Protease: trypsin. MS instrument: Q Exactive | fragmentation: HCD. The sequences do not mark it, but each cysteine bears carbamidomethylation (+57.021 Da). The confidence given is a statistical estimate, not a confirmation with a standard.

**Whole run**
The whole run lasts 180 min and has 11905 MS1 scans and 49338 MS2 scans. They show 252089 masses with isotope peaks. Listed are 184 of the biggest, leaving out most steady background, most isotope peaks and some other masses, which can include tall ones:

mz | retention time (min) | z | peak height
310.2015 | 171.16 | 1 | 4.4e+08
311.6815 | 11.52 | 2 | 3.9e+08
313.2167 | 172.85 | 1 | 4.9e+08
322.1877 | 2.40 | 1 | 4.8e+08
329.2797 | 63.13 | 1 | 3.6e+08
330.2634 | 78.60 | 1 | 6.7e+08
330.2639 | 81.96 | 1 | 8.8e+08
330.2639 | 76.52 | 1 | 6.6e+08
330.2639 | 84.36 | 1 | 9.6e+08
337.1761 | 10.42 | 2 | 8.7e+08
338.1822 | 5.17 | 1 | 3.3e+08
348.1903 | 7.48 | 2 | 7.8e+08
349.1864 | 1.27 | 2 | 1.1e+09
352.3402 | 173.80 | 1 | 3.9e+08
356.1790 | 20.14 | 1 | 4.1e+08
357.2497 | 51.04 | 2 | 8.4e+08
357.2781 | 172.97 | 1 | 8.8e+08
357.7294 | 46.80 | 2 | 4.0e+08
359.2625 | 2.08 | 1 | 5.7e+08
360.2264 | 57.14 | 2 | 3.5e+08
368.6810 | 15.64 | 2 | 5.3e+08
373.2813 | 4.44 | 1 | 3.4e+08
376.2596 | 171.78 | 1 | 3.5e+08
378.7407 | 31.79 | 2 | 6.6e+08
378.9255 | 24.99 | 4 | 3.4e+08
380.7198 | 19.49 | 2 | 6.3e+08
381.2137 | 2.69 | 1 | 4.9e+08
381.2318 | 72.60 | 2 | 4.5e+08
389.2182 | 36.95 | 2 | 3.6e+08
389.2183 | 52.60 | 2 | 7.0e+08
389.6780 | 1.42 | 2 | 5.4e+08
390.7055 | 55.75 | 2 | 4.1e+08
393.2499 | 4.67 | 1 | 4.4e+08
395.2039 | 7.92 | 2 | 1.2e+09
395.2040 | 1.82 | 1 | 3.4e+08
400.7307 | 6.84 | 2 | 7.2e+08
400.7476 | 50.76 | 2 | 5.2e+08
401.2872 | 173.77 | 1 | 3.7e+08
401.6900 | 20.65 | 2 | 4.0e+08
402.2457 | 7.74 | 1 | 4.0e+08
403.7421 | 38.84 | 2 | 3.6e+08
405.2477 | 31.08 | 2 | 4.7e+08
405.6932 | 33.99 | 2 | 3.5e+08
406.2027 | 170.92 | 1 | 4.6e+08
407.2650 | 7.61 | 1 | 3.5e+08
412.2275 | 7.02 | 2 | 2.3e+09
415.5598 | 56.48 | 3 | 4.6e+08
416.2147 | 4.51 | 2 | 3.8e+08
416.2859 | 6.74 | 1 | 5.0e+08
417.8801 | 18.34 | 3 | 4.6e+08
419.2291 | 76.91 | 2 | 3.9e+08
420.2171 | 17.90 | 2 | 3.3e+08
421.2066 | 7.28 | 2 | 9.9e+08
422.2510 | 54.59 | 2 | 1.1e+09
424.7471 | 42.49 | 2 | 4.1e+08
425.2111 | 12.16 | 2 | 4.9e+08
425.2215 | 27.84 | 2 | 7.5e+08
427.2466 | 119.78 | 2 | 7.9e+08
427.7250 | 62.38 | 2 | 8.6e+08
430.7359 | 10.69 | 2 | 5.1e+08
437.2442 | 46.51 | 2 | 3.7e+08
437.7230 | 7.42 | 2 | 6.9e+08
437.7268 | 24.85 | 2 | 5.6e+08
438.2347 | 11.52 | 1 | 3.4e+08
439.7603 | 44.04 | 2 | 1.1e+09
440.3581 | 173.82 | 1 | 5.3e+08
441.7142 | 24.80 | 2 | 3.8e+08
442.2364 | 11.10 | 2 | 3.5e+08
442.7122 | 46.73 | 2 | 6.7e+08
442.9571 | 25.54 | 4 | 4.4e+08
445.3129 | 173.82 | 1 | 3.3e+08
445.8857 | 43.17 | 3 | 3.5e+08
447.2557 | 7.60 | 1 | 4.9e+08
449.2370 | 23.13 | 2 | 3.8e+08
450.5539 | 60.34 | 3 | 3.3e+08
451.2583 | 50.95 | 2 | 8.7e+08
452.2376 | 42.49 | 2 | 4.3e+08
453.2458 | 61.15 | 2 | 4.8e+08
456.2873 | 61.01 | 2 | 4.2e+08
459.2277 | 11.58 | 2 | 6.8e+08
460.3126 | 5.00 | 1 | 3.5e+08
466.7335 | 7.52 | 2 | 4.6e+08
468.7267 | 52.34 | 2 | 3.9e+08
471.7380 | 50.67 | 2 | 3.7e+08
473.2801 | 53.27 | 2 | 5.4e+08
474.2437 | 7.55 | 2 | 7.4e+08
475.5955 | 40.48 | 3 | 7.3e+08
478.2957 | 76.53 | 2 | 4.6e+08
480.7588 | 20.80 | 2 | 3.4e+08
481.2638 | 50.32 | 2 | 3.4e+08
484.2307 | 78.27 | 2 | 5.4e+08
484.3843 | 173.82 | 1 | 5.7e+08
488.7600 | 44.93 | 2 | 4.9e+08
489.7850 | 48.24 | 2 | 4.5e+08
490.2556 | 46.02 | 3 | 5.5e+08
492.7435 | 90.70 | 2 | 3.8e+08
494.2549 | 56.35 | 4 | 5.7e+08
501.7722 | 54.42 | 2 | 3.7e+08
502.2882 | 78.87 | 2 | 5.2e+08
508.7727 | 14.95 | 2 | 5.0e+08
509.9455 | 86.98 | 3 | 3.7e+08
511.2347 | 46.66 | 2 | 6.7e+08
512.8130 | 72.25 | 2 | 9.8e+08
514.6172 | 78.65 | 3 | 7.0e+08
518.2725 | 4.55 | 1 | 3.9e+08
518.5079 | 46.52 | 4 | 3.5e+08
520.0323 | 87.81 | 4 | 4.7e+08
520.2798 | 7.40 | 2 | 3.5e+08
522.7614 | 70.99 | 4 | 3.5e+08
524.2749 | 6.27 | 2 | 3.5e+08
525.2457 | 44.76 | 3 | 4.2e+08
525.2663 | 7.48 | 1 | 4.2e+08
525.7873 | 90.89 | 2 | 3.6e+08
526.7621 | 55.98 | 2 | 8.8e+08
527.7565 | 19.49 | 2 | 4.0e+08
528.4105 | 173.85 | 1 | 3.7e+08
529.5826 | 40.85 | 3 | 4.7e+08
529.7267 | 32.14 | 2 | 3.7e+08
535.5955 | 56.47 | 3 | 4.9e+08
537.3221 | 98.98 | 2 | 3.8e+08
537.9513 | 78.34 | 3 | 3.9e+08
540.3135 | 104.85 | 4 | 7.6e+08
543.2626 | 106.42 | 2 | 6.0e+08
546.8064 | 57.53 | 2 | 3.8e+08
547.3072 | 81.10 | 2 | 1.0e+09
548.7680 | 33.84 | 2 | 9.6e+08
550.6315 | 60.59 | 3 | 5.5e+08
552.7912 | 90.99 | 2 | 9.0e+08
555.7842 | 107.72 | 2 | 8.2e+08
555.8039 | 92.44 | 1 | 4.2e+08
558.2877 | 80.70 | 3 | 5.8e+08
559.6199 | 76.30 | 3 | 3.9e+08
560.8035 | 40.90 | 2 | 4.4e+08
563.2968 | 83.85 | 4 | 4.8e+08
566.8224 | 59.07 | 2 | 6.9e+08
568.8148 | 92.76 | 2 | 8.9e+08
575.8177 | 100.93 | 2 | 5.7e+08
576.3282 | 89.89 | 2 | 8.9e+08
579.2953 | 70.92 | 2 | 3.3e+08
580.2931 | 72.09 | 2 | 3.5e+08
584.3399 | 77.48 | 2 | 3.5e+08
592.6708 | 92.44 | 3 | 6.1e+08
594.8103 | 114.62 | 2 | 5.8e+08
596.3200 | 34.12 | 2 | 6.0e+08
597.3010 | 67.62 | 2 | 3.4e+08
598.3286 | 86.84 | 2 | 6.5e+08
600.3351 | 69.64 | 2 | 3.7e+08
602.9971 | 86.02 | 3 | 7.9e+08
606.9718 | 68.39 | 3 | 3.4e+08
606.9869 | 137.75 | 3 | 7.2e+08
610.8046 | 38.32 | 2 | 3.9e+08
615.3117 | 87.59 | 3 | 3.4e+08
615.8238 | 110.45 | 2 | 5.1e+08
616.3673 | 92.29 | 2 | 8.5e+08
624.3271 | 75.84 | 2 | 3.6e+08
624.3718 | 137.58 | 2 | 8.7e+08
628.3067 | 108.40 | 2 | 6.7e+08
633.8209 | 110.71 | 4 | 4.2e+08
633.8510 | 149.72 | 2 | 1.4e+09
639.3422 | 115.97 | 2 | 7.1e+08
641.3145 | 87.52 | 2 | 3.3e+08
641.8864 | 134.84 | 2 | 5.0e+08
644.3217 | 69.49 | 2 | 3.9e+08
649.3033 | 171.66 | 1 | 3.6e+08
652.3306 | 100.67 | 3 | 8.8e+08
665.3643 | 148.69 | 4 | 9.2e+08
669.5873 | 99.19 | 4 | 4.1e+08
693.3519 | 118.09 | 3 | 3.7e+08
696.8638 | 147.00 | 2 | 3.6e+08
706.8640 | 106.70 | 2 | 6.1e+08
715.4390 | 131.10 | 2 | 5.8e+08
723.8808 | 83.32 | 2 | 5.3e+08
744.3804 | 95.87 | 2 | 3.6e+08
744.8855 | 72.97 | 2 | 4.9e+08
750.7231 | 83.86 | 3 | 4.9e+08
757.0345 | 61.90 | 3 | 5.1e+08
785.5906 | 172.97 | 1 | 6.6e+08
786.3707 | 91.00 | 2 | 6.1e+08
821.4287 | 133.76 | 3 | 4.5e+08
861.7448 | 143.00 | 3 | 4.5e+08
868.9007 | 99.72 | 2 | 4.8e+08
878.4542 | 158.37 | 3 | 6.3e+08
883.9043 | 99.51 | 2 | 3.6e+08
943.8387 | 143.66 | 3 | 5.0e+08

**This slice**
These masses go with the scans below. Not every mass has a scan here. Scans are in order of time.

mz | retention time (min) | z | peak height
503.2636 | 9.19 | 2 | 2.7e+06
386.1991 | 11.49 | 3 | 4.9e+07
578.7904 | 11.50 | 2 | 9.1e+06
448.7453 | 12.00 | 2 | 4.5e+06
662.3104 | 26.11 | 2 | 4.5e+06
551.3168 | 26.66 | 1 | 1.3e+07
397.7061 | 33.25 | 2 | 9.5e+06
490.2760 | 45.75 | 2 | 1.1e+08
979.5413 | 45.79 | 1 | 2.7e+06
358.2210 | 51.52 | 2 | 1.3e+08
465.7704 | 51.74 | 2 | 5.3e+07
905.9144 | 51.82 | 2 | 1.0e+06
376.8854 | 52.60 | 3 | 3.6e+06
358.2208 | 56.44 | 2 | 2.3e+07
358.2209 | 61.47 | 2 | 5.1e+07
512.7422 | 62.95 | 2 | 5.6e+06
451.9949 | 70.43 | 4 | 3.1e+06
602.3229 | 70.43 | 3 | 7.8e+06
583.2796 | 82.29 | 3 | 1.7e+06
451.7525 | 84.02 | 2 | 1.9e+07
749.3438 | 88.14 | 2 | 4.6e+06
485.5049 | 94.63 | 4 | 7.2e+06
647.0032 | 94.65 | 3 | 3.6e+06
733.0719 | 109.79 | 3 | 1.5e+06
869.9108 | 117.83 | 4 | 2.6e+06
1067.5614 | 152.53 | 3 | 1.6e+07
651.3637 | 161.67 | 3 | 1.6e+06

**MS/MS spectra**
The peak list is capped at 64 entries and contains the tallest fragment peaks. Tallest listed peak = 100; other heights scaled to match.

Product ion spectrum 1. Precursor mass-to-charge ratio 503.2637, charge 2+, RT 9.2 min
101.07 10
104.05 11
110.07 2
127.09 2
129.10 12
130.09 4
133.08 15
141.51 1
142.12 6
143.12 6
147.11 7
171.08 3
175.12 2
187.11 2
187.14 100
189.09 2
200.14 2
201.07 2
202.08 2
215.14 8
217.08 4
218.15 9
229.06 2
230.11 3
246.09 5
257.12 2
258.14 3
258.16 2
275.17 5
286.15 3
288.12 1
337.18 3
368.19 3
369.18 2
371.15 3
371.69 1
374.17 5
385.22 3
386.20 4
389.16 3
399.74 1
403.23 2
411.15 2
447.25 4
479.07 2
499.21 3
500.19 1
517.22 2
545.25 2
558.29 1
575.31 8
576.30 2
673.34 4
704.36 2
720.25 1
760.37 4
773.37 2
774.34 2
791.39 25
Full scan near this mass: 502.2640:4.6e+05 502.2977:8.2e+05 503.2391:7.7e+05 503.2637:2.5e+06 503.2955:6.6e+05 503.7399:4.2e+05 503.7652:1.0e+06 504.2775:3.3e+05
Best match: TISEATQQK
Reliability: strong, 95%
Annotated peaks: y1 at 147.11, y2 at 275.17, y3 at 403.23, y5 at 575.31, y6 at 704.36, y7 at 791.39, b2 at 215.14, y1-H2O at 129.10, y1-NH3 at 130.09, y2-NH3 at 258.14, y3-H2O at 385.22, y3-NH3 at 386.20, y5-NH3 at 558.29, y7-H2O at 773.37, a2 at 187.14, internal SE-CO at 189.09, internal SE at 217.08, internal TQ at 230.11, internal QQ at 257.12, internal SEA at 288.12, internal SEAT at 389.16, Imm-Q at 101.07

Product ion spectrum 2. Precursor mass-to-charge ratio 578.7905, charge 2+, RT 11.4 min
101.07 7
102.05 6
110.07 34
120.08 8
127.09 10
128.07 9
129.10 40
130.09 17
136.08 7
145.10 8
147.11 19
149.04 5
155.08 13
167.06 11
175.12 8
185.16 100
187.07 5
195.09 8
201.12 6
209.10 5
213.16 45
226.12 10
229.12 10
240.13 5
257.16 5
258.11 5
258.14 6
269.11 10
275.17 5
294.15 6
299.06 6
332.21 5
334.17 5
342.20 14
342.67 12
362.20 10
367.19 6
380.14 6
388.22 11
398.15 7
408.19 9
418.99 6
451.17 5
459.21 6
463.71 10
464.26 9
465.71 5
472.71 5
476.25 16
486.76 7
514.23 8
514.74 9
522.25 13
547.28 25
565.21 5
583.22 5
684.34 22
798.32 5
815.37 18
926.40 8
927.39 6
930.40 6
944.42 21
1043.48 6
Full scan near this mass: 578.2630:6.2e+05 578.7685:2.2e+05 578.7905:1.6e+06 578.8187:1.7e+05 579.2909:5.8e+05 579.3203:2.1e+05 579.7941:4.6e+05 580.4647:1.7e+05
Best match: IVEMHANSQK
Reliability: very strong, 99%
Annotated peaks: y1 at 147.11, y2 at 275.17, y3 at 362.20, y4 at 476.25, y5 at 547.28, y6 at 684.34, y6++ at 342.67, y7 at 815.37, y7++ at 408.19, y8 at 944.42, y8++ at 472.71, y9 at 1043.48, y9++ at 522.25, b2 at 213.16, b3 at 342.20, y1-H2O at 129.10, y1-NH3 at 130.09, y2-H2O at 257.16, y2-NH3 at 258.14, y4-NH3 at 459.21, y8-H2O at 926.40, y8-NH3 at 927.39, y8-H2O++ at 463.71, a2 at 185.16, internal VE-CO at 201.12, internal HA at 209.10, internal VE at 229.12, internal MH at 269.11, internal EMH-H2O at 380.14, internal EMH at 398.15, Imm-Q at 101.07, Imm-E at 102.05, Imm-H at 110.07

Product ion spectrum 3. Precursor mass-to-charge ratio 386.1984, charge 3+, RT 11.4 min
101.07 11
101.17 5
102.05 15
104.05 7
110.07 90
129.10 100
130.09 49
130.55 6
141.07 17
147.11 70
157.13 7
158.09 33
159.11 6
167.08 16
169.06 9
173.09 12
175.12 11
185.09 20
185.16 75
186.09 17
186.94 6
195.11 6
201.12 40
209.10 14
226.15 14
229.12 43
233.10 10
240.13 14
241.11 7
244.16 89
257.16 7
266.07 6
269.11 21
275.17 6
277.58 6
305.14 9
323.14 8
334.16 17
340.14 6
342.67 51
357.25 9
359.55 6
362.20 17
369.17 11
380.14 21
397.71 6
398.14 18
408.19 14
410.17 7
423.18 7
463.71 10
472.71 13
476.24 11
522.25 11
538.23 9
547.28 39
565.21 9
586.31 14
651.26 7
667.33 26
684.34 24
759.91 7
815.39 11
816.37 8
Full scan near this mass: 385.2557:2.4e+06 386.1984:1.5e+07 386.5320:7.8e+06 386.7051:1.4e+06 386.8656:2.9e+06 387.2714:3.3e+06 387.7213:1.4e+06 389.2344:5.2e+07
Same neutral mass as scan 2, at another charge and at about the same time. The peaks in common include scan 2's y4, y5, y6, y6++, y7, y7++, y8++ and y9++.
Best match: IVEMHANSQK
Reliability: very strong, 99%
Annotated peaks: y1 at 147.11, y2 at 275.17, y3 at 362.20, y4 at 476.24, y5 at 547.28, y6 at 684.34, y6++ at 342.67, y7 at 815.39, y7++ at 408.19, y8++ at 472.71, y9++ at 522.25, y1-H2O at 129.10, y1-NH3 at 130.09, y2-H2O at 257.16, y3-NH3++ at 173.09, y6-NH3++ at 334.16, y8-H2O++ at 463.71, a2 at 185.16, internal AN-CO at 158.09, internal AN at 186.09, internal VE-CO at 201.12, internal HA at 209.10, internal VE at 229.12, internal MH-CO at 241.11, internal MH at 269.11, internal HAN at 323.14, internal EMH-H2O at 380.14, internal EMH at 398.14, internal HANS at 410.17, Imm-Q at 101.07, Imm-E at 102.05, Imm-M at 104.05, Imm-H at 110.07

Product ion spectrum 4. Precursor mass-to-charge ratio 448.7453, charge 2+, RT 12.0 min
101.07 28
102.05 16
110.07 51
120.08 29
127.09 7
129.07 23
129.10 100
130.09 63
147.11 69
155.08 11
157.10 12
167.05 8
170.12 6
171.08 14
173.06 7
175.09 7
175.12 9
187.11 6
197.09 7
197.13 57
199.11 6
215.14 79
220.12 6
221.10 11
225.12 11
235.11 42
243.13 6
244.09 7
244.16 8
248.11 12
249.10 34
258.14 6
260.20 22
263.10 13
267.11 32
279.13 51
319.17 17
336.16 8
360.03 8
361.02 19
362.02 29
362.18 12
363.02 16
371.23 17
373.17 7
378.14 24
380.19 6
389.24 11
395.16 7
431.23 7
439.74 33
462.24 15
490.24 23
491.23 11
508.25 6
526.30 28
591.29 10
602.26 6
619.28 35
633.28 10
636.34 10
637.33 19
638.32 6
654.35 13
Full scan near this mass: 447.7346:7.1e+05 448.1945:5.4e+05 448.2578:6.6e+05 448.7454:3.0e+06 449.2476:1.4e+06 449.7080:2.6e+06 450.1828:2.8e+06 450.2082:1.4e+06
Best match: EIQHELK
Reliability: very strong, 99%
Annotated peaks: y1 at 147.11, y2 at 260.20, y3 at 389.24, y4 at 526.30, y5 at 654.35, b2 at 243.13, b4 at 508.25, y1-H2O at 129.10, y1-NH3 at 130.09, y3-H2O at 371.23, y5-H2O at 636.34, y5-NH3 at 637.33, y5-NH3++ at 319.17, b2-H2O at 225.12, b4-H2O at 490.24, b4-NH3 at 491.23, b5-H2O at 619.28, a1 at 102.05, a2 at 215.14, parent-H2O++ at 439.74, internal HE-H2O at 249.10, internal HE at 267.11, internal HEL-H2O at 362.18, internal HEL at 380.19, internal QHE at 395.16, Imm-Q at 101.07, Imm-H at 110.07

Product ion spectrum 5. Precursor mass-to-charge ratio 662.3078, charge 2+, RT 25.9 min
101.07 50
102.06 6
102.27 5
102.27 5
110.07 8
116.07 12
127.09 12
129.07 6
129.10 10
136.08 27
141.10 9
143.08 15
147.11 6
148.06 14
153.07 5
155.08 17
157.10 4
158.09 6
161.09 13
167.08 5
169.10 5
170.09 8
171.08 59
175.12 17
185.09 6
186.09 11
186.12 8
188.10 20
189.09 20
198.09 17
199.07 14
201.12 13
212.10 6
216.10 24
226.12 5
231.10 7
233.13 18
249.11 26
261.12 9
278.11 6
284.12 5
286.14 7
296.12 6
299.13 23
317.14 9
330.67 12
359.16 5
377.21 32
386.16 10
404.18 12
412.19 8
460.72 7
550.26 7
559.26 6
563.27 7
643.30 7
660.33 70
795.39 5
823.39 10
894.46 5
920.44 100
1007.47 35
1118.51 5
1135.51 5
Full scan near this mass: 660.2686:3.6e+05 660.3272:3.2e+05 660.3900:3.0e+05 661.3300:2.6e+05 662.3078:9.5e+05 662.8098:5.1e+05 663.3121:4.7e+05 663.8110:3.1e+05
Best match: STQSPYPADTTR
Reliability: very strong, 99%
Annotated peaks: y1 at 175.12, y3 at 377.21, y5 at 563.27, y6 at 660.33, y6++ at 330.67, y7 at 823.39, y8 at 920.44, y8++ at 460.72, y9 at 1007.47, b2 at 189.09, b3 at 317.14, b4 at 404.18, y1-NH3 at 158.09, y6-NH3 at 643.30, y10-NH3 at 1118.51, y10-H2O++ at 559.26, b2-H2O at 171.08, b3-H2O at 299.13, b4-H2O at 386.16, a2 at 161.09, internal PA-CO at 141.10, internal SP-CO at 157.10, internal SP-H2O at 167.08, internal PA at 169.10, internal SP at 185.09, internal QS-CO at 188.10, internal QS-H2O at 198.09, internal QS at 216.10, internal PY-CO at 233.13, internal PY at 261.12, internal PAD at 284.12, Imm-Q at 101.07, Imm-Y at 136.08

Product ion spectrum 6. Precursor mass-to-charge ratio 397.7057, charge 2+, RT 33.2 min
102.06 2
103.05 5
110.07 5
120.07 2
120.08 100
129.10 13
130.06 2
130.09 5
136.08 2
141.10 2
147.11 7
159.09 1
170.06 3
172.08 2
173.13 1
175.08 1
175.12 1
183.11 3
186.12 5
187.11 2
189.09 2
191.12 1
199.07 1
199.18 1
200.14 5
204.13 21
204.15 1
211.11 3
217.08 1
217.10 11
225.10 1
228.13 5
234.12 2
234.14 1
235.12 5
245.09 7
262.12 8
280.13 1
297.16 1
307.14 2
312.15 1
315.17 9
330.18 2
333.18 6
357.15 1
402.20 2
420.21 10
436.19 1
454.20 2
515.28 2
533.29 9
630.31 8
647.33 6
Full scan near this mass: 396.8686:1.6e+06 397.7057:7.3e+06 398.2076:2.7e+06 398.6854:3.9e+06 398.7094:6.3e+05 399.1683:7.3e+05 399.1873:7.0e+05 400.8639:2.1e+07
Best match: FNLSEGK
Reliability: very strong, 99%
Annotated peaks: y1 at 147.11, y2 at 204.13, y3 at 333.18, y4 at 420.21, y5 at 533.29, y6 at 647.33, b2 at 262.12, y1-H2O at 129.10, y1-NH3 at 130.09, y2-H2O at 186.12, y2-NH3 at 187.11, y3-H2O at 315.17, y4-H2O at 402.20, y5-H2O at 515.28, y6-NH3 at 630.31, b2-NH3 at 245.09, a2 at 234.12, internal SE-CO at 189.09, internal SE-H2O at 199.07, internal NL-CO at 200.14, internal SE at 217.08, internal NL at 228.13, Imm-E at 102.06, Imm-F at 120.08

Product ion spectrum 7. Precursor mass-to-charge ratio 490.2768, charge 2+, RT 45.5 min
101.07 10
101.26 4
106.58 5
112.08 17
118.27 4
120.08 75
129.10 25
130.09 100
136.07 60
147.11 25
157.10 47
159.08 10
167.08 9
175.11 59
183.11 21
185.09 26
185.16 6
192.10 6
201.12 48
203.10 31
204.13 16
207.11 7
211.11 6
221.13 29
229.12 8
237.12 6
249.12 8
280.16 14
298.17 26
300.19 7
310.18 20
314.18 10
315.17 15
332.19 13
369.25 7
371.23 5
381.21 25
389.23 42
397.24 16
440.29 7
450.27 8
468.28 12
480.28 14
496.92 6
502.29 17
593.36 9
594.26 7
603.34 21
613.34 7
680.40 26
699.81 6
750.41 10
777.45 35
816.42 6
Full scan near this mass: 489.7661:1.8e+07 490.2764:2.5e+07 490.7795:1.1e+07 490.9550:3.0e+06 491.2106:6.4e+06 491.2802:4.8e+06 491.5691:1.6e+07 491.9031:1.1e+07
Best match: TTPSIVAYK
Reliability: very strong, 99%
Annotated peaks: y1 at 147.11, y2 at 310.18, y3 at 381.21, y4 at 480.28, y5 at 593.36, y6 at 680.40, y7 at 777.45, y7++ at 389.23, b2 at 203.10, y1-H2O at 129.10, y1-NH3 at 130.09, b2-H2O at 185.09, a2 at 175.11, internal SI-H2O at 183.11, internal SI at 201.12, internal PSI-H2O at 280.16, internal PSI at 298.17, internal SIV at 300.19, internal PSIV at 397.24, internal PSIVA at 468.28, Imm-Y at 136.07

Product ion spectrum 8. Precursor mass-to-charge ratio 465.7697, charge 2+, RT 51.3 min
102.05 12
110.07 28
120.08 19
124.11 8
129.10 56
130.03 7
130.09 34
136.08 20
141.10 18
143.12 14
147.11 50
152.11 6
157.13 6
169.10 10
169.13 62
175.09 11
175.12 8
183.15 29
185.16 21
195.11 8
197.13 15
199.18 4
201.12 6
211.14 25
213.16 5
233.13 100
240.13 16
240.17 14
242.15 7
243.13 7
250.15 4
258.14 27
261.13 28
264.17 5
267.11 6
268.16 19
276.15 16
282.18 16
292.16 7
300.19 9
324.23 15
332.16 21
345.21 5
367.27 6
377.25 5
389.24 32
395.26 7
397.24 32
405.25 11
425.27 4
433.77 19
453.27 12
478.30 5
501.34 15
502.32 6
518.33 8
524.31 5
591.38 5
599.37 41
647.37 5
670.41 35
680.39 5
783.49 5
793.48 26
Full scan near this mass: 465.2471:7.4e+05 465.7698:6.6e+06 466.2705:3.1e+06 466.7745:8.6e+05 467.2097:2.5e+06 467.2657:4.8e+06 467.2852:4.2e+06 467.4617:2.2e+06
Best match: M(ox)IAPLLEK
Reliability: very strong, 99%
Annotated peaks: y1 at 147.11, y2 at 276.15, y3 at 389.24, y4 at 502.32, y5 at 599.37, y5++ at 300.19, y6 at 670.41, y7 at 783.49, b2 at 261.13, b3 at 332.16, y1-H2O at 129.10, y1-NH3 at 130.09, y2-H2O at 258.14, b2-CH4SO at 197.13, b3-CH4SO at 268.16, b5-CH4SO at 478.30, b6-CH4SO at 591.38, a2 at 233.13, parent-CH4SO++ at 433.77, internal IAP at 282.18, internal PLL at 324.23, internal IAPL at 395.26, internal PLLE at 453.27, Imm-E at 102.05

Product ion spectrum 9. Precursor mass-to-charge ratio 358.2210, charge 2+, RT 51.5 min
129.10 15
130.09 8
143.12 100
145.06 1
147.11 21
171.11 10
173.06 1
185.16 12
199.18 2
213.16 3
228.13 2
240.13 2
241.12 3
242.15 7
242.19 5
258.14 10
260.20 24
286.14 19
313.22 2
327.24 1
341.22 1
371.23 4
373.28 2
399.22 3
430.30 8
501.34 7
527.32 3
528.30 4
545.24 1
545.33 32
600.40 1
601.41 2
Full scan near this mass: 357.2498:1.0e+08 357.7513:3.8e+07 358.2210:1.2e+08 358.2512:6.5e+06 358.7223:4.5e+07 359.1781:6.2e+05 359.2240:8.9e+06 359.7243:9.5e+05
Best match: AVDGLLK
Reliability: moderate, 80%
Annotated peaks: y1 at 147.11, y2 at 260.20, y3 at 373.28, y4 at 430.30, y5 at 545.33, b2 at 171.11, b3 at 286.14, y1-H2O at 129.10, y1-NH3 at 130.09, y2-H2O at 242.19, y5-H2O at 527.32, y5-NH3 at 528.30, a2 at 143.12, a3 at 258.14, internal DG-CO at 145.06, internal DG at 173.06, internal DGLL at 399.22

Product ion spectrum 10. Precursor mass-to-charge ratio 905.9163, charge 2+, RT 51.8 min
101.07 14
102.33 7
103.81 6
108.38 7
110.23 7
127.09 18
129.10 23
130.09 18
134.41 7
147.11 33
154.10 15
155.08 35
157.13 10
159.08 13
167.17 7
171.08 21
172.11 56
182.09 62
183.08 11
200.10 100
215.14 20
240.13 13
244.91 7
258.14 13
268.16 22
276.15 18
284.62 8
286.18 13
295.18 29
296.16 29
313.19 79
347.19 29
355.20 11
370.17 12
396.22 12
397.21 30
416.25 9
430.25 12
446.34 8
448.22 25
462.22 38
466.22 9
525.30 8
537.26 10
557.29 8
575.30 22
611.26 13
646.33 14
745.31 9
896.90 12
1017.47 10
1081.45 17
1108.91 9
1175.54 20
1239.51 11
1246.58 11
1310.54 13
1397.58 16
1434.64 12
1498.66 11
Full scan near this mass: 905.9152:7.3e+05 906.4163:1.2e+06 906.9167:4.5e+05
Best match: QAITSAGTGCM(ox)AALDAEK
Reliability: very strong, 99%
Annotated peaks: y1 at 147.11, y2 at 276.15, y3 at 347.19, y4 at 462.22, y5 at 575.30, y6 at 646.33, y10 at 1081.45, y12 at 1239.51, y14 at 1397.58, y15 at 1498.66, b2 at 200.10, b3 at 313.19, y1-H2O at 129.10, y1-NH3 at 130.09, y2-H2O at 258.14, y5-H2O at 557.29, y12-CH4SO at 1175.54, y12-H2O++ at 611.26, y15-CH4SO at 1434.64, b2-H2O at 182.09, b2-NH3 at 183.08, b3-H2O at 295.18, b3-NH3 at 296.16, b4-H2O at 396.22, b4-NH3 at 397.21, a1 at 101.07, a2 at 172.11, parent-H2O++ at 896.90, internal SA at 159.08, internal IT at 215.14, internal AIT-H2O at 268.16, internal AIT at 286.18

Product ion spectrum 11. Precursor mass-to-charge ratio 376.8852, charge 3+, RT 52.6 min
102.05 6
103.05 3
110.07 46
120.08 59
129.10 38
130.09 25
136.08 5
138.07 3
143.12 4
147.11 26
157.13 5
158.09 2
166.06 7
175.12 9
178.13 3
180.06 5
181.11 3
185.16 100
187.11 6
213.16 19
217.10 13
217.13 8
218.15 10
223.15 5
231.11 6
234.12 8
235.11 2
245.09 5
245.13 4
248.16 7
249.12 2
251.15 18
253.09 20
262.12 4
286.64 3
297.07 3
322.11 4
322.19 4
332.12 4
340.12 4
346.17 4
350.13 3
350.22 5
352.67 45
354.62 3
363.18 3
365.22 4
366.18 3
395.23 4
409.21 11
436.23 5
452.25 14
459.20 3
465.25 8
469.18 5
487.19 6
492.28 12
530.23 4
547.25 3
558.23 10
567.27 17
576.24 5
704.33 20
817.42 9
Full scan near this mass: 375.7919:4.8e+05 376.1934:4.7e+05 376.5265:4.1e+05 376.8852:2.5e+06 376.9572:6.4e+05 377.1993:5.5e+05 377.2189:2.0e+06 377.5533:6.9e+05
Best match: VIVIHDSFAK
Reliability: very strong, 99%
Annotated peaks: y1 at 147.11, y2 at 218.15, y3 at 365.22, y4 at 452.25, y5 at 567.27, y6 at 704.33, y6++ at 352.67, y7 at 817.42, y7++ at 409.21, b2 at 213.16, y1-H2O at 129.10, y1-NH3 at 130.09, a2 at 185.16, internal SF-H2O at 217.10, internal IH-CO at 223.15, internal SF at 235.11, internal IH at 251.15, internal HD at 253.09, internal HDS-H2O at 322.11, internal DSF-H2O at 332.12, internal HDS at 340.12, internal DSF at 350.13, internal VIH at 350.22, internal IHD at 366.18, internal VIHD at 465.25, internal HDSF at 487.19, Imm-H at 110.07, Imm-F at 120.08

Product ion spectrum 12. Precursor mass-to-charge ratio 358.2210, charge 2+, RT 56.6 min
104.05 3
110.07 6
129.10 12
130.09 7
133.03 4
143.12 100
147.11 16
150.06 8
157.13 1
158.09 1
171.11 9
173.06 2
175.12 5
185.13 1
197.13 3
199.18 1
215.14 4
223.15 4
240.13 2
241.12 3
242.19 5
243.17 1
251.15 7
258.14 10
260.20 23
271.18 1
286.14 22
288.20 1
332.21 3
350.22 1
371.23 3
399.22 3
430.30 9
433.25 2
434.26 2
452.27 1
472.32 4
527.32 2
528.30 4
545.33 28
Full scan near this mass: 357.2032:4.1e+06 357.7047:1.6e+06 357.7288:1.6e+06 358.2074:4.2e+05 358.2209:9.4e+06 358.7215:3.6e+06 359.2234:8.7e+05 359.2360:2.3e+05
Best match: AVDGLLK
Reliability: weak, 40%
Annotated peaks: y1 at 147.11, y2 at 260.20, y4 at 430.30, y5 at 545.33, b2 at 171.11, b3 at 286.14, y1-H2O at 129.10, y1-NH3 at 130.09, y2-H2O at 242.19, y2-NH3 at 243.17, y5-H2O at 527.32, y5-NH3 at 528.30, a2 at 143.12, a3 at 258.14, internal DG at 173.06, internal DGLL at 399.22

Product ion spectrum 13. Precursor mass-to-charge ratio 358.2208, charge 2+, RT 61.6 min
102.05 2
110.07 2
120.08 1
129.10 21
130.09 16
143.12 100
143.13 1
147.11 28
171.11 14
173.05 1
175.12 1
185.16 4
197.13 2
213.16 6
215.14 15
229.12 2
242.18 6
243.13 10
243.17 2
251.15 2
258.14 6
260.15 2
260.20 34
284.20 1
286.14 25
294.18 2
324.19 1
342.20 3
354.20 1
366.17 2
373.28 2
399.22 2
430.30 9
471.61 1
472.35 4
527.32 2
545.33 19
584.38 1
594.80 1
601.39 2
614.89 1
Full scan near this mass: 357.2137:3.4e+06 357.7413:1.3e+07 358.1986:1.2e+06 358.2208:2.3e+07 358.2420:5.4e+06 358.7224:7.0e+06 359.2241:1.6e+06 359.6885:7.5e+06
Best match: AVDGLLK
Reliability: moderate, 75%
Annotated peaks: y1 at 147.11, y2 at 260.20, y3 at 373.28, y4 at 430.30, y5 at 545.33, b2 at 171.11, b3 at 286.14, y1-H2O at 129.10, y1-NH3 at 130.09, y2-H2O at 242.18, y2-NH3 at 243.17, y5-H2O at 527.32, a2 at 143.12, a3 at 258.14, internal DG at 173.05, internal GLL at 284.20, internal DGLL at 399.22

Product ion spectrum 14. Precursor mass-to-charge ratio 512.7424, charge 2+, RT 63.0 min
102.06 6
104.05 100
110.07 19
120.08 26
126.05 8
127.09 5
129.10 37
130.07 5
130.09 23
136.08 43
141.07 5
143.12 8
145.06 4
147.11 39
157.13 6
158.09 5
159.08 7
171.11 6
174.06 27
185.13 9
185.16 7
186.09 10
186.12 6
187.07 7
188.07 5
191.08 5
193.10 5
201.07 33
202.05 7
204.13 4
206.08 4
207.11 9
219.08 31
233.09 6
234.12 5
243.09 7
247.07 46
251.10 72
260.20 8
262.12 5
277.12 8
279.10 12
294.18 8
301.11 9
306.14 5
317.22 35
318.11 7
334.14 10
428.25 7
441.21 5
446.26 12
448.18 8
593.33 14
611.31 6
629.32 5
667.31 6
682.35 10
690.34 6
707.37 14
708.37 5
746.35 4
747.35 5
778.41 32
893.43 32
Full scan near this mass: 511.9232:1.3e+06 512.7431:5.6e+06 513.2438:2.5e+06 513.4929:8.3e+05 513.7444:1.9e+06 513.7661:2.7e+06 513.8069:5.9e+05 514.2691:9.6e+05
Best match: MDANFEGLK
Reliability: very strong, 99%
Annotated peaks: y1 at 147.11, y2 at 260.20, y3 at 317.22, y4 at 446.26, y5 at 593.33, y6 at 707.37, y7 at 778.41, y8 at 893.43, b2 at 247.07, b3 at 318.11, y1-H2O at 129.10, y1-NH3 at 130.09, y4-H2O at 428.25, y6-NH3 at 690.34, a2 at 219.08, internal GL-CO at 143.12, internal AN-CO at 158.09, internal DA-CO at 159.08, internal GL at 171.11, internal AN at 186.09, internal DA at 187.07, internal NF-CO at 234.12, internal NF at 262.12, internal FE at 277.12, internal DAN at 301.11, internal FEG at 334.14, internal DANF at 448.18, Imm-E at 102.06, Imm-M at 104.05, Imm-F at 120.08

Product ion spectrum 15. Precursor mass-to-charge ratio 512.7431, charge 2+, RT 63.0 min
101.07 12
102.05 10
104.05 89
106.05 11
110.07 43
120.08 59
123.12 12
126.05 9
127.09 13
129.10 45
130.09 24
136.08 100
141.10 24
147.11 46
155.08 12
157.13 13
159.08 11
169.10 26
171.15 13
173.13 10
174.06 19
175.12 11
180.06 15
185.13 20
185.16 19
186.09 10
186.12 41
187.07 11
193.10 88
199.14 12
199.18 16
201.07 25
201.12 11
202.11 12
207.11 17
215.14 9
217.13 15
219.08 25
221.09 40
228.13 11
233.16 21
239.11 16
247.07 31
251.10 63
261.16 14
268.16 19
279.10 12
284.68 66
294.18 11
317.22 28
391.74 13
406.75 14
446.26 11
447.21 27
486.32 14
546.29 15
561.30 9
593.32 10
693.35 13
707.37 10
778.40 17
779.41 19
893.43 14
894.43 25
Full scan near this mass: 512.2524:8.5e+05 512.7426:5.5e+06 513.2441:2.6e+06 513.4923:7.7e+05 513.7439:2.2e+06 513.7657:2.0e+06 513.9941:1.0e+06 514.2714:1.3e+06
Same precursor as scan 14 and at about the same time. The peaks in common include that scan's b2, y1, y3, y4, y5, y6, y7 and y8.
Best match: MDANFEGLK
Reliability: very strong, 99%
Annotated peaks: y1 at 147.11, y3 at 317.22, y4 at 446.26, y5 at 593.32, y6 at 707.37, y7 at 778.40, y8 at 893.43, y8++ at 447.21, b2 at 247.07, y1-H2O at 129.10, y1-NH3 at 130.09, a2 at 219.08, Imm-E at 102.05, Imm-M at 104.05, Imm-F at 120.08

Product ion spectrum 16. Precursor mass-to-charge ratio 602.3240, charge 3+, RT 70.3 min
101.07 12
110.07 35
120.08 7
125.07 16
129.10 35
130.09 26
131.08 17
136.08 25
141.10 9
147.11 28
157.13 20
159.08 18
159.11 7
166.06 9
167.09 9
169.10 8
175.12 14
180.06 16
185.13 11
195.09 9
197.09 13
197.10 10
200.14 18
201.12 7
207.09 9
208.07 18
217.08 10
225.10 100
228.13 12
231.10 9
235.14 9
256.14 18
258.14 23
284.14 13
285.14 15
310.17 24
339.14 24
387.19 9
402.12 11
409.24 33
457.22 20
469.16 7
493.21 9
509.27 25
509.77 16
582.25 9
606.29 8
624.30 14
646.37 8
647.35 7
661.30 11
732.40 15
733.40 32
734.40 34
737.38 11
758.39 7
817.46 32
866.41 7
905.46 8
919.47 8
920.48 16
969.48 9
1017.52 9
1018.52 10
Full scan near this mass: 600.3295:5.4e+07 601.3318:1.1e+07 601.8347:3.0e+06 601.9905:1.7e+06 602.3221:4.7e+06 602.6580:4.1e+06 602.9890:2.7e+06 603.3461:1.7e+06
Best match: SHNITALVSDHELIQK
Reliability: strong, 90%
Annotated peaks: y1 at 147.11, y8 at 969.48, b2 at 225.10, b3 at 339.14, b6 at 624.30, b7 at 737.38, y1-H2O at 129.10, y1-NH3 at 130.09, y2-NH3 at 258.14, b2-H2O at 207.09, b6-H2O at 606.29, b9-H2O at 905.46, a2 at 197.10, internal SDHE at 469.16, Imm-Q at 101.07, Imm-H at 110.07

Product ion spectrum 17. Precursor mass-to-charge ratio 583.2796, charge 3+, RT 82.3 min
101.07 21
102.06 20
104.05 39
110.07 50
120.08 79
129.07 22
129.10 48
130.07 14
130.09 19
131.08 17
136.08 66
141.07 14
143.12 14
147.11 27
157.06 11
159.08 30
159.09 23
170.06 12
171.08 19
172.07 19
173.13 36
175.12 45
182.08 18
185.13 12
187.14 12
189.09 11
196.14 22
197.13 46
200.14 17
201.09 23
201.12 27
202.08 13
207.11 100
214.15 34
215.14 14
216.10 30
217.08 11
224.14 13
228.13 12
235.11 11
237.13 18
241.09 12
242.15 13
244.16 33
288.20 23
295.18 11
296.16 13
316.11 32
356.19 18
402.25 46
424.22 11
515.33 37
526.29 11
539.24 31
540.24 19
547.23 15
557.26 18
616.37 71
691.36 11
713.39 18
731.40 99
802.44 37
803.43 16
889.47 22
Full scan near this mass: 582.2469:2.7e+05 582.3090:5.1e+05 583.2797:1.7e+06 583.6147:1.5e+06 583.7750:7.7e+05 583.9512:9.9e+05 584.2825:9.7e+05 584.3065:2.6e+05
Best match: QLAEDMGNSADTLNIR
Reliability: very strong, 99%
Annotated peaks: y1 at 175.12, y2 at 288.20, y3 at 402.25, y4 at 515.33, y5 at 616.37, y6 at 731.40, y7 at 802.44, y8 at 889.47, b2 at 242.15, b5 at 557.26, y6-H2O at 713.39, b2-H2O at 224.14, b3-H2O at 295.18, b3-NH3 at 296.16, b4-H2O at 424.22, b5-H2O at 539.24, a1 at 101.07, a2 at 214.15, internal AED at 316.11, Imm-E at 102.06, Imm-M at 104.05

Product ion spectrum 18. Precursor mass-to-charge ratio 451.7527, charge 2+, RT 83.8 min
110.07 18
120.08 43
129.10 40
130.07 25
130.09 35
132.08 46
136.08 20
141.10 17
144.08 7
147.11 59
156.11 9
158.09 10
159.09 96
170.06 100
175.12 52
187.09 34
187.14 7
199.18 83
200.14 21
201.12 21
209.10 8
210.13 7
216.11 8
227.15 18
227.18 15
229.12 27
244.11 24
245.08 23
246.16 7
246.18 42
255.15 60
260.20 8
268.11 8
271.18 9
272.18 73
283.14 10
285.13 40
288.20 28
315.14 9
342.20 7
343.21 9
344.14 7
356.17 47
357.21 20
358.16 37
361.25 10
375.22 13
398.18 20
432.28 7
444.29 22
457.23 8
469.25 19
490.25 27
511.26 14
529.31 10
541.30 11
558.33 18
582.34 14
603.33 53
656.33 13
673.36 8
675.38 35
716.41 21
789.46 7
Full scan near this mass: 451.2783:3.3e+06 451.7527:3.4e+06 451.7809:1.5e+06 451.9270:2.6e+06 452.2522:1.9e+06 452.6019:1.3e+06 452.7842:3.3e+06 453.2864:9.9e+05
Best match: WLLDDIK
Reliability: weak, 50%
Lower-ranked matches: WLIDDIK - weak, 50%
Leucine and isoleucine cannot be told apart here.
Annotated peaks for the first candidate: y1 at 147.11, y2 at 260.20, y3 at 375.22, y4 at 490.25, y5 at 603.33, y6 at 716.41, y1-H2O at 129.10, y1-NH3 at 130.09, y3-H2O at 357.21, a2 at 272.18, internal LLD at 342.20, internal LDD at 344.14, internal LLDD at 457.23, Imm-W at 159.09

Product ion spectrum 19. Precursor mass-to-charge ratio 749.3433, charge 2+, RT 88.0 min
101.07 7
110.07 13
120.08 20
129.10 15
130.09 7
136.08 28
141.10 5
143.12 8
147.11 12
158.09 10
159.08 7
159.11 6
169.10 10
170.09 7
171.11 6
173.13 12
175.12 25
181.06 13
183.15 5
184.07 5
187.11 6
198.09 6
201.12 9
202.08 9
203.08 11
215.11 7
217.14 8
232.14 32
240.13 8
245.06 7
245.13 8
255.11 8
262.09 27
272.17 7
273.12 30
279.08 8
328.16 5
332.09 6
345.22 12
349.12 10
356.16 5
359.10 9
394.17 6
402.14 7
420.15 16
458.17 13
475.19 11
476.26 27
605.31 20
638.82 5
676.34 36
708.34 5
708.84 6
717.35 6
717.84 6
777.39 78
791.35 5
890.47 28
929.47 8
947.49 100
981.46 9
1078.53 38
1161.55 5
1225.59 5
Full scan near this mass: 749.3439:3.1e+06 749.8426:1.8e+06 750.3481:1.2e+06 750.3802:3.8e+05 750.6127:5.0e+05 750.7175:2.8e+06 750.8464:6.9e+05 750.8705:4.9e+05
Best match: ASNM(ox)MGLTAEMLGR
Reliability: very strong, 99%
Annotated peaks: y1 at 175.12, y2 at 232.14, y3 at 345.22, y4 at 476.26, y5 at 605.31, y6 at 676.34, y7 at 777.39, y8 at 890.47, y9 at 947.49, y10 at 1078.53, b2 at 159.08, b3 at 273.12, b4 at 420.15, y1-NH3 at 158.09, y2-NH3 at 215.11, b3-H2O at 255.11, b4-CH4SO at 356.16, b4-H2O at 402.14, a3 at 245.13, parent-CH4SO++ at 717.35, internal GL-CO at 143.12, internal GL at 171.11, internal SN-H2O at 184.07, internal SN at 202.08, internal NM(ox) at 262.09, internal M(ox)M at 279.08, internal SNM(ox) at 349.12, parent-CH4SO++ isotope at 717.84

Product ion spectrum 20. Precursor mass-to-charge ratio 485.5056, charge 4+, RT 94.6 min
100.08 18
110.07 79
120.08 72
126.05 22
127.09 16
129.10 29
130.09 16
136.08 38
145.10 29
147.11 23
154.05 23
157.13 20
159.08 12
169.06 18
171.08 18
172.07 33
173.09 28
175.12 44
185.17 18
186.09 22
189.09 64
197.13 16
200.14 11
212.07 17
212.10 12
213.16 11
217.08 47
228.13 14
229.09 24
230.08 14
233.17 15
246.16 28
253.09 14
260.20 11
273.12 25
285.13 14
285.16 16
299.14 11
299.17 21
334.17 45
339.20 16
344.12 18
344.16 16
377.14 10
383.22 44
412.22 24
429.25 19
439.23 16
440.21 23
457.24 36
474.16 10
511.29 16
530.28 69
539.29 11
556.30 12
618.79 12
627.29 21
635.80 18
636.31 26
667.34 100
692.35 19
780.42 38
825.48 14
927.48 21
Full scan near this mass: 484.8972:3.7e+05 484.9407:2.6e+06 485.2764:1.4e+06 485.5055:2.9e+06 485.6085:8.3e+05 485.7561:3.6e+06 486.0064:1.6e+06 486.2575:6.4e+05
Best match: ATGNLVINNDFIHFHAR
Reliability: very strong, 99%
Annotated peaks: y1 at 175.12, y2 at 246.16, y3 at 383.22, y4 at 530.28, y5 at 667.34, y5++ at 334.17, y6 at 780.42, y7 at 927.48, y10++ at 635.80, y11++ at 692.35, b2 at 173.09, b4 at 344.16, b5 at 457.24, b6 at 556.30, y10-NH3++ at 627.29, b3-H2O at 212.10, b5-H2O at 439.23, b5-NH3 at 440.21, b6-NH3 at 539.29, a2 at 145.10, a5 at 429.25, internal TG at 159.08, internal GN at 172.07, internal LV-CO at 185.17, internal NL-CO at 200.14, internal LV at 213.16, internal NL at 228.13, internal NN at 229.09, internal ND at 230.08, internal TGN at 273.12, internal NND at 344.12, internal NDF at 377.14, Imm-H at 110.07, Imm-F at 120.08, y10++ isotope at 636.31

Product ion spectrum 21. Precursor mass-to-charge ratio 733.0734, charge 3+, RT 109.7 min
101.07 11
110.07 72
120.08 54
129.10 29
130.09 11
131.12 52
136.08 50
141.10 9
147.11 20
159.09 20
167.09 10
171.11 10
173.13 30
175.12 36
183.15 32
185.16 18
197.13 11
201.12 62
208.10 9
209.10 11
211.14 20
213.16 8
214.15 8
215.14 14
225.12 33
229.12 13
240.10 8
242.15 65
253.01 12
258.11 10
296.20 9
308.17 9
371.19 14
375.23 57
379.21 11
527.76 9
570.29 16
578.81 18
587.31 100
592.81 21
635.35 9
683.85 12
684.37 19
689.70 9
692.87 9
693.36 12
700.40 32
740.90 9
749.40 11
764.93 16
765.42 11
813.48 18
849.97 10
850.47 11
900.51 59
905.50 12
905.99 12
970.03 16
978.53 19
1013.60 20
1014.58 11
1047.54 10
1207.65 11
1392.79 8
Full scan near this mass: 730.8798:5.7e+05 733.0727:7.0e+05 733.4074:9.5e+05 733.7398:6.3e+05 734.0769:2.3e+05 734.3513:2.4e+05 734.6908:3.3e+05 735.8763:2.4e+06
Best match: LQEQGLHALGHLSLIPDSIR
Reliability: very strong, 99%
Annotated peaks: y1 at 175.12, y3 at 375.23, y5 at 587.31, y6 at 700.40, y7 at 813.48, y8 at 900.51, y9 at 1013.60, y14++ at 764.93, y18++ at 978.53, b2 at 242.15, b3 at 371.19, b11++ at 592.81, b13++ at 692.87, b14++ at 749.40, y17-NH3++ at 905.50, y18-NH3++ at 970.03, b2-NH3 at 225.12, b14-NH3++ at 740.90, a2 at 214.15, internal GL at 171.11, internal LS-CO at 173.13, internal IP-CO at 183.15, internal LS at 201.12, internal HA at 209.10, internal IP at 211.14, internal QE-H2O at 240.10, internal QE at 258.11, internal GLH at 308.17, internal GLHA at 379.21, Imm-Q at 101.07, Imm-H at 110.07, b13++ isotope at 693.36

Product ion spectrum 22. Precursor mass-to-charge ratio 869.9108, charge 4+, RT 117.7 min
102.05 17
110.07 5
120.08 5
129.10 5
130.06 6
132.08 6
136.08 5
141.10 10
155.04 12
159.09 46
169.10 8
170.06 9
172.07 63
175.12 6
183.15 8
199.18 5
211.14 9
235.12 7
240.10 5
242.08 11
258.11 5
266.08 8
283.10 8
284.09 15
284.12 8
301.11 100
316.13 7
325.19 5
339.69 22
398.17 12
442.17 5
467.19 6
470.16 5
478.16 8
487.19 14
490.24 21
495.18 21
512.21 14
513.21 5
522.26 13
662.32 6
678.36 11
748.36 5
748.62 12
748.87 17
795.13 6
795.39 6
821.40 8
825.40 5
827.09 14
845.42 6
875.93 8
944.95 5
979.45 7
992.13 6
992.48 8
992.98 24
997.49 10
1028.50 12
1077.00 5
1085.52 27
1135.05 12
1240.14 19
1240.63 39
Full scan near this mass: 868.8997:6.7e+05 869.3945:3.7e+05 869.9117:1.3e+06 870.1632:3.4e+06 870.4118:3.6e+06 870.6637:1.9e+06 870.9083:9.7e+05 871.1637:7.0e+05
Best match: NGEWPADNNPLVNAPHTAQVVTGDWDRPYSR
Reliability: strong, 90%
Annotated peaks: y1 at 175.12, y4 at 522.26, y5 at 678.36, y5++ at 339.69, y7++ at 490.24, y14++ at 825.40, y15++ at 875.93, y17++ at 992.98, y17+++ at 662.32, y18++ at 1028.50, y19++ at 1085.52, y20++ at 1135.05, y22+++ at 827.09, y27+++ at 997.49, b2 at 172.07, b3 at 301.11, b4 at 487.19, y19-NH3++ at 1077.00, b2-NH3 at 155.04, b3-H2O at 283.10, b3-NH3 at 284.09, b4-NH3 at 470.16, internal PA-CO at 141.10, internal PA at 169.10, internal PL-CO at 183.15, internal PL at 211.14, internal PH at 235.12, internal PAD at 284.12, internal EW at 316.13, internal NPL at 325.19, internal PADN at 398.17, internal PADNN at 512.21, Imm-E at 102.05, Imm-H at 110.07, Imm-Y at 136.08, Imm-W at 159.09

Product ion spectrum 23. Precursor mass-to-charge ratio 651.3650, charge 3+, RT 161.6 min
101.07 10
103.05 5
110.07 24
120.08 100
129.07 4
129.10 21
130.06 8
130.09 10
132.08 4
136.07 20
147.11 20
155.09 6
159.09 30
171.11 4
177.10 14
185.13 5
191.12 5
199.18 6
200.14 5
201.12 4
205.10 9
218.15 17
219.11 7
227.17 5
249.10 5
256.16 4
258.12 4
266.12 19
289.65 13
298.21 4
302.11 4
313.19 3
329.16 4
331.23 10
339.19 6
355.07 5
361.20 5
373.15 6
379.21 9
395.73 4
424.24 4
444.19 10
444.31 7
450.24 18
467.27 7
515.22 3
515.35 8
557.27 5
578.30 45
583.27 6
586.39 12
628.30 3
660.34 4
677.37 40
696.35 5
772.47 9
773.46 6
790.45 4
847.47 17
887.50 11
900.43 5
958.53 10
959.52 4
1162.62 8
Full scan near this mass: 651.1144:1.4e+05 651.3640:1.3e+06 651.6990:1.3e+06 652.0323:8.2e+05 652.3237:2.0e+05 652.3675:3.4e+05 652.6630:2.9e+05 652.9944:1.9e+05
Best match: HQLAQVLGFADWAALLAK
Reliability: very strong, 99%
Annotated peaks: y1 at 147.11, y2 at 218.15, y3 at 331.23, y4 at 444.31, y5 at 515.35, y6 at 586.39, y7 at 772.47, y8 at 887.50, y9 at 958.53, y11 at 1162.62, b2 at 266.12, b3 at 379.21, b4 at 450.24, b5 at 578.30, b5++ at 289.65, b6 at 677.37, b6++ at 339.19, b7 at 790.45, b7++ at 395.73, b8 at 847.47, b8++ at 424.24, y1-H2O at 129.10, y1-NH3 at 130.09, y2-H2O at 200.14, y2-NH3 at 201.12, b2-NH3 at 249.10, b3-H2O at 361.20, b6-NH3 at 660.34, internal LG at 171.11, internal GF-CO at 177.10, internal LA at 185.13, internal FA-CO at 191.12, internal LL-CO at 199.18, internal GF at 205.10, internal FA at 219.11, internal LL at 227.17, internal AAL at 256.16, internal WA at 258.12, internal ALL at 298.21, internal DW at 302.11, internal QLA at 313.19, internal WAA at 329.16, internal ADW at 373.15, internal ADWA at 444.19, Imm-Q at 101.07, Imm-H at 110.07, Imm-F at 120.08, Imm-W at 159.09

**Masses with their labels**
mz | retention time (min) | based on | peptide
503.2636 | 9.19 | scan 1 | TISEATQQK
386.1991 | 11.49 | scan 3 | IVEMHANSQK
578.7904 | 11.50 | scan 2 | IVEMHANSQK
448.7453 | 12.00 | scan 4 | EIQHELK
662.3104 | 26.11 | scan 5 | STQSPYPADTTR
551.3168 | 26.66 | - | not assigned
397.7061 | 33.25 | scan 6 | FNLSEGK
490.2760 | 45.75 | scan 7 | TTPSIVAYK
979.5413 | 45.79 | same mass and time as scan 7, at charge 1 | TTPSIVAYK
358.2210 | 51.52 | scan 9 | AVDGLLK (uncertain)
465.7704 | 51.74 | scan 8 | M(ox)IAPLLEK
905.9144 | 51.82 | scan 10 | QAITSAGTGCM(ox)AALDAEK
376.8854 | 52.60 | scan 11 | VIVIHDSFAK
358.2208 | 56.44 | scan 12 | AVDGLLK (only a guess)
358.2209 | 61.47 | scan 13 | AVDGLLK (uncertain)
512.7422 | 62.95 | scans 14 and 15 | MDANFEGLK
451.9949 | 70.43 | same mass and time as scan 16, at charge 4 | SHNITALVSDHELIQK
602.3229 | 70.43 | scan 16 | SHNITALVSDHELIQK
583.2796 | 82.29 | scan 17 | QLAEDMGNSADTLNIR
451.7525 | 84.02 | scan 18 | WLLDDIK (I or L uncertain)
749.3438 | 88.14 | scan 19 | ASNM(ox)MGLTAEMLGR
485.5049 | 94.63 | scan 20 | ATGNLVINNDFIHFHAR
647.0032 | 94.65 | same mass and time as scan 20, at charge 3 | ATGNLVINNDFIHFHAR
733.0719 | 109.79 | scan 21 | LQEQGLHALGHLSLIPDSIR
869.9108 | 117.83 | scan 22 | NGEWPADNNPLVNAPHTAQVVTGDWDRPYSR
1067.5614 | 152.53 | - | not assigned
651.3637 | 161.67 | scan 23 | HQLAQVLGFADWAALLAK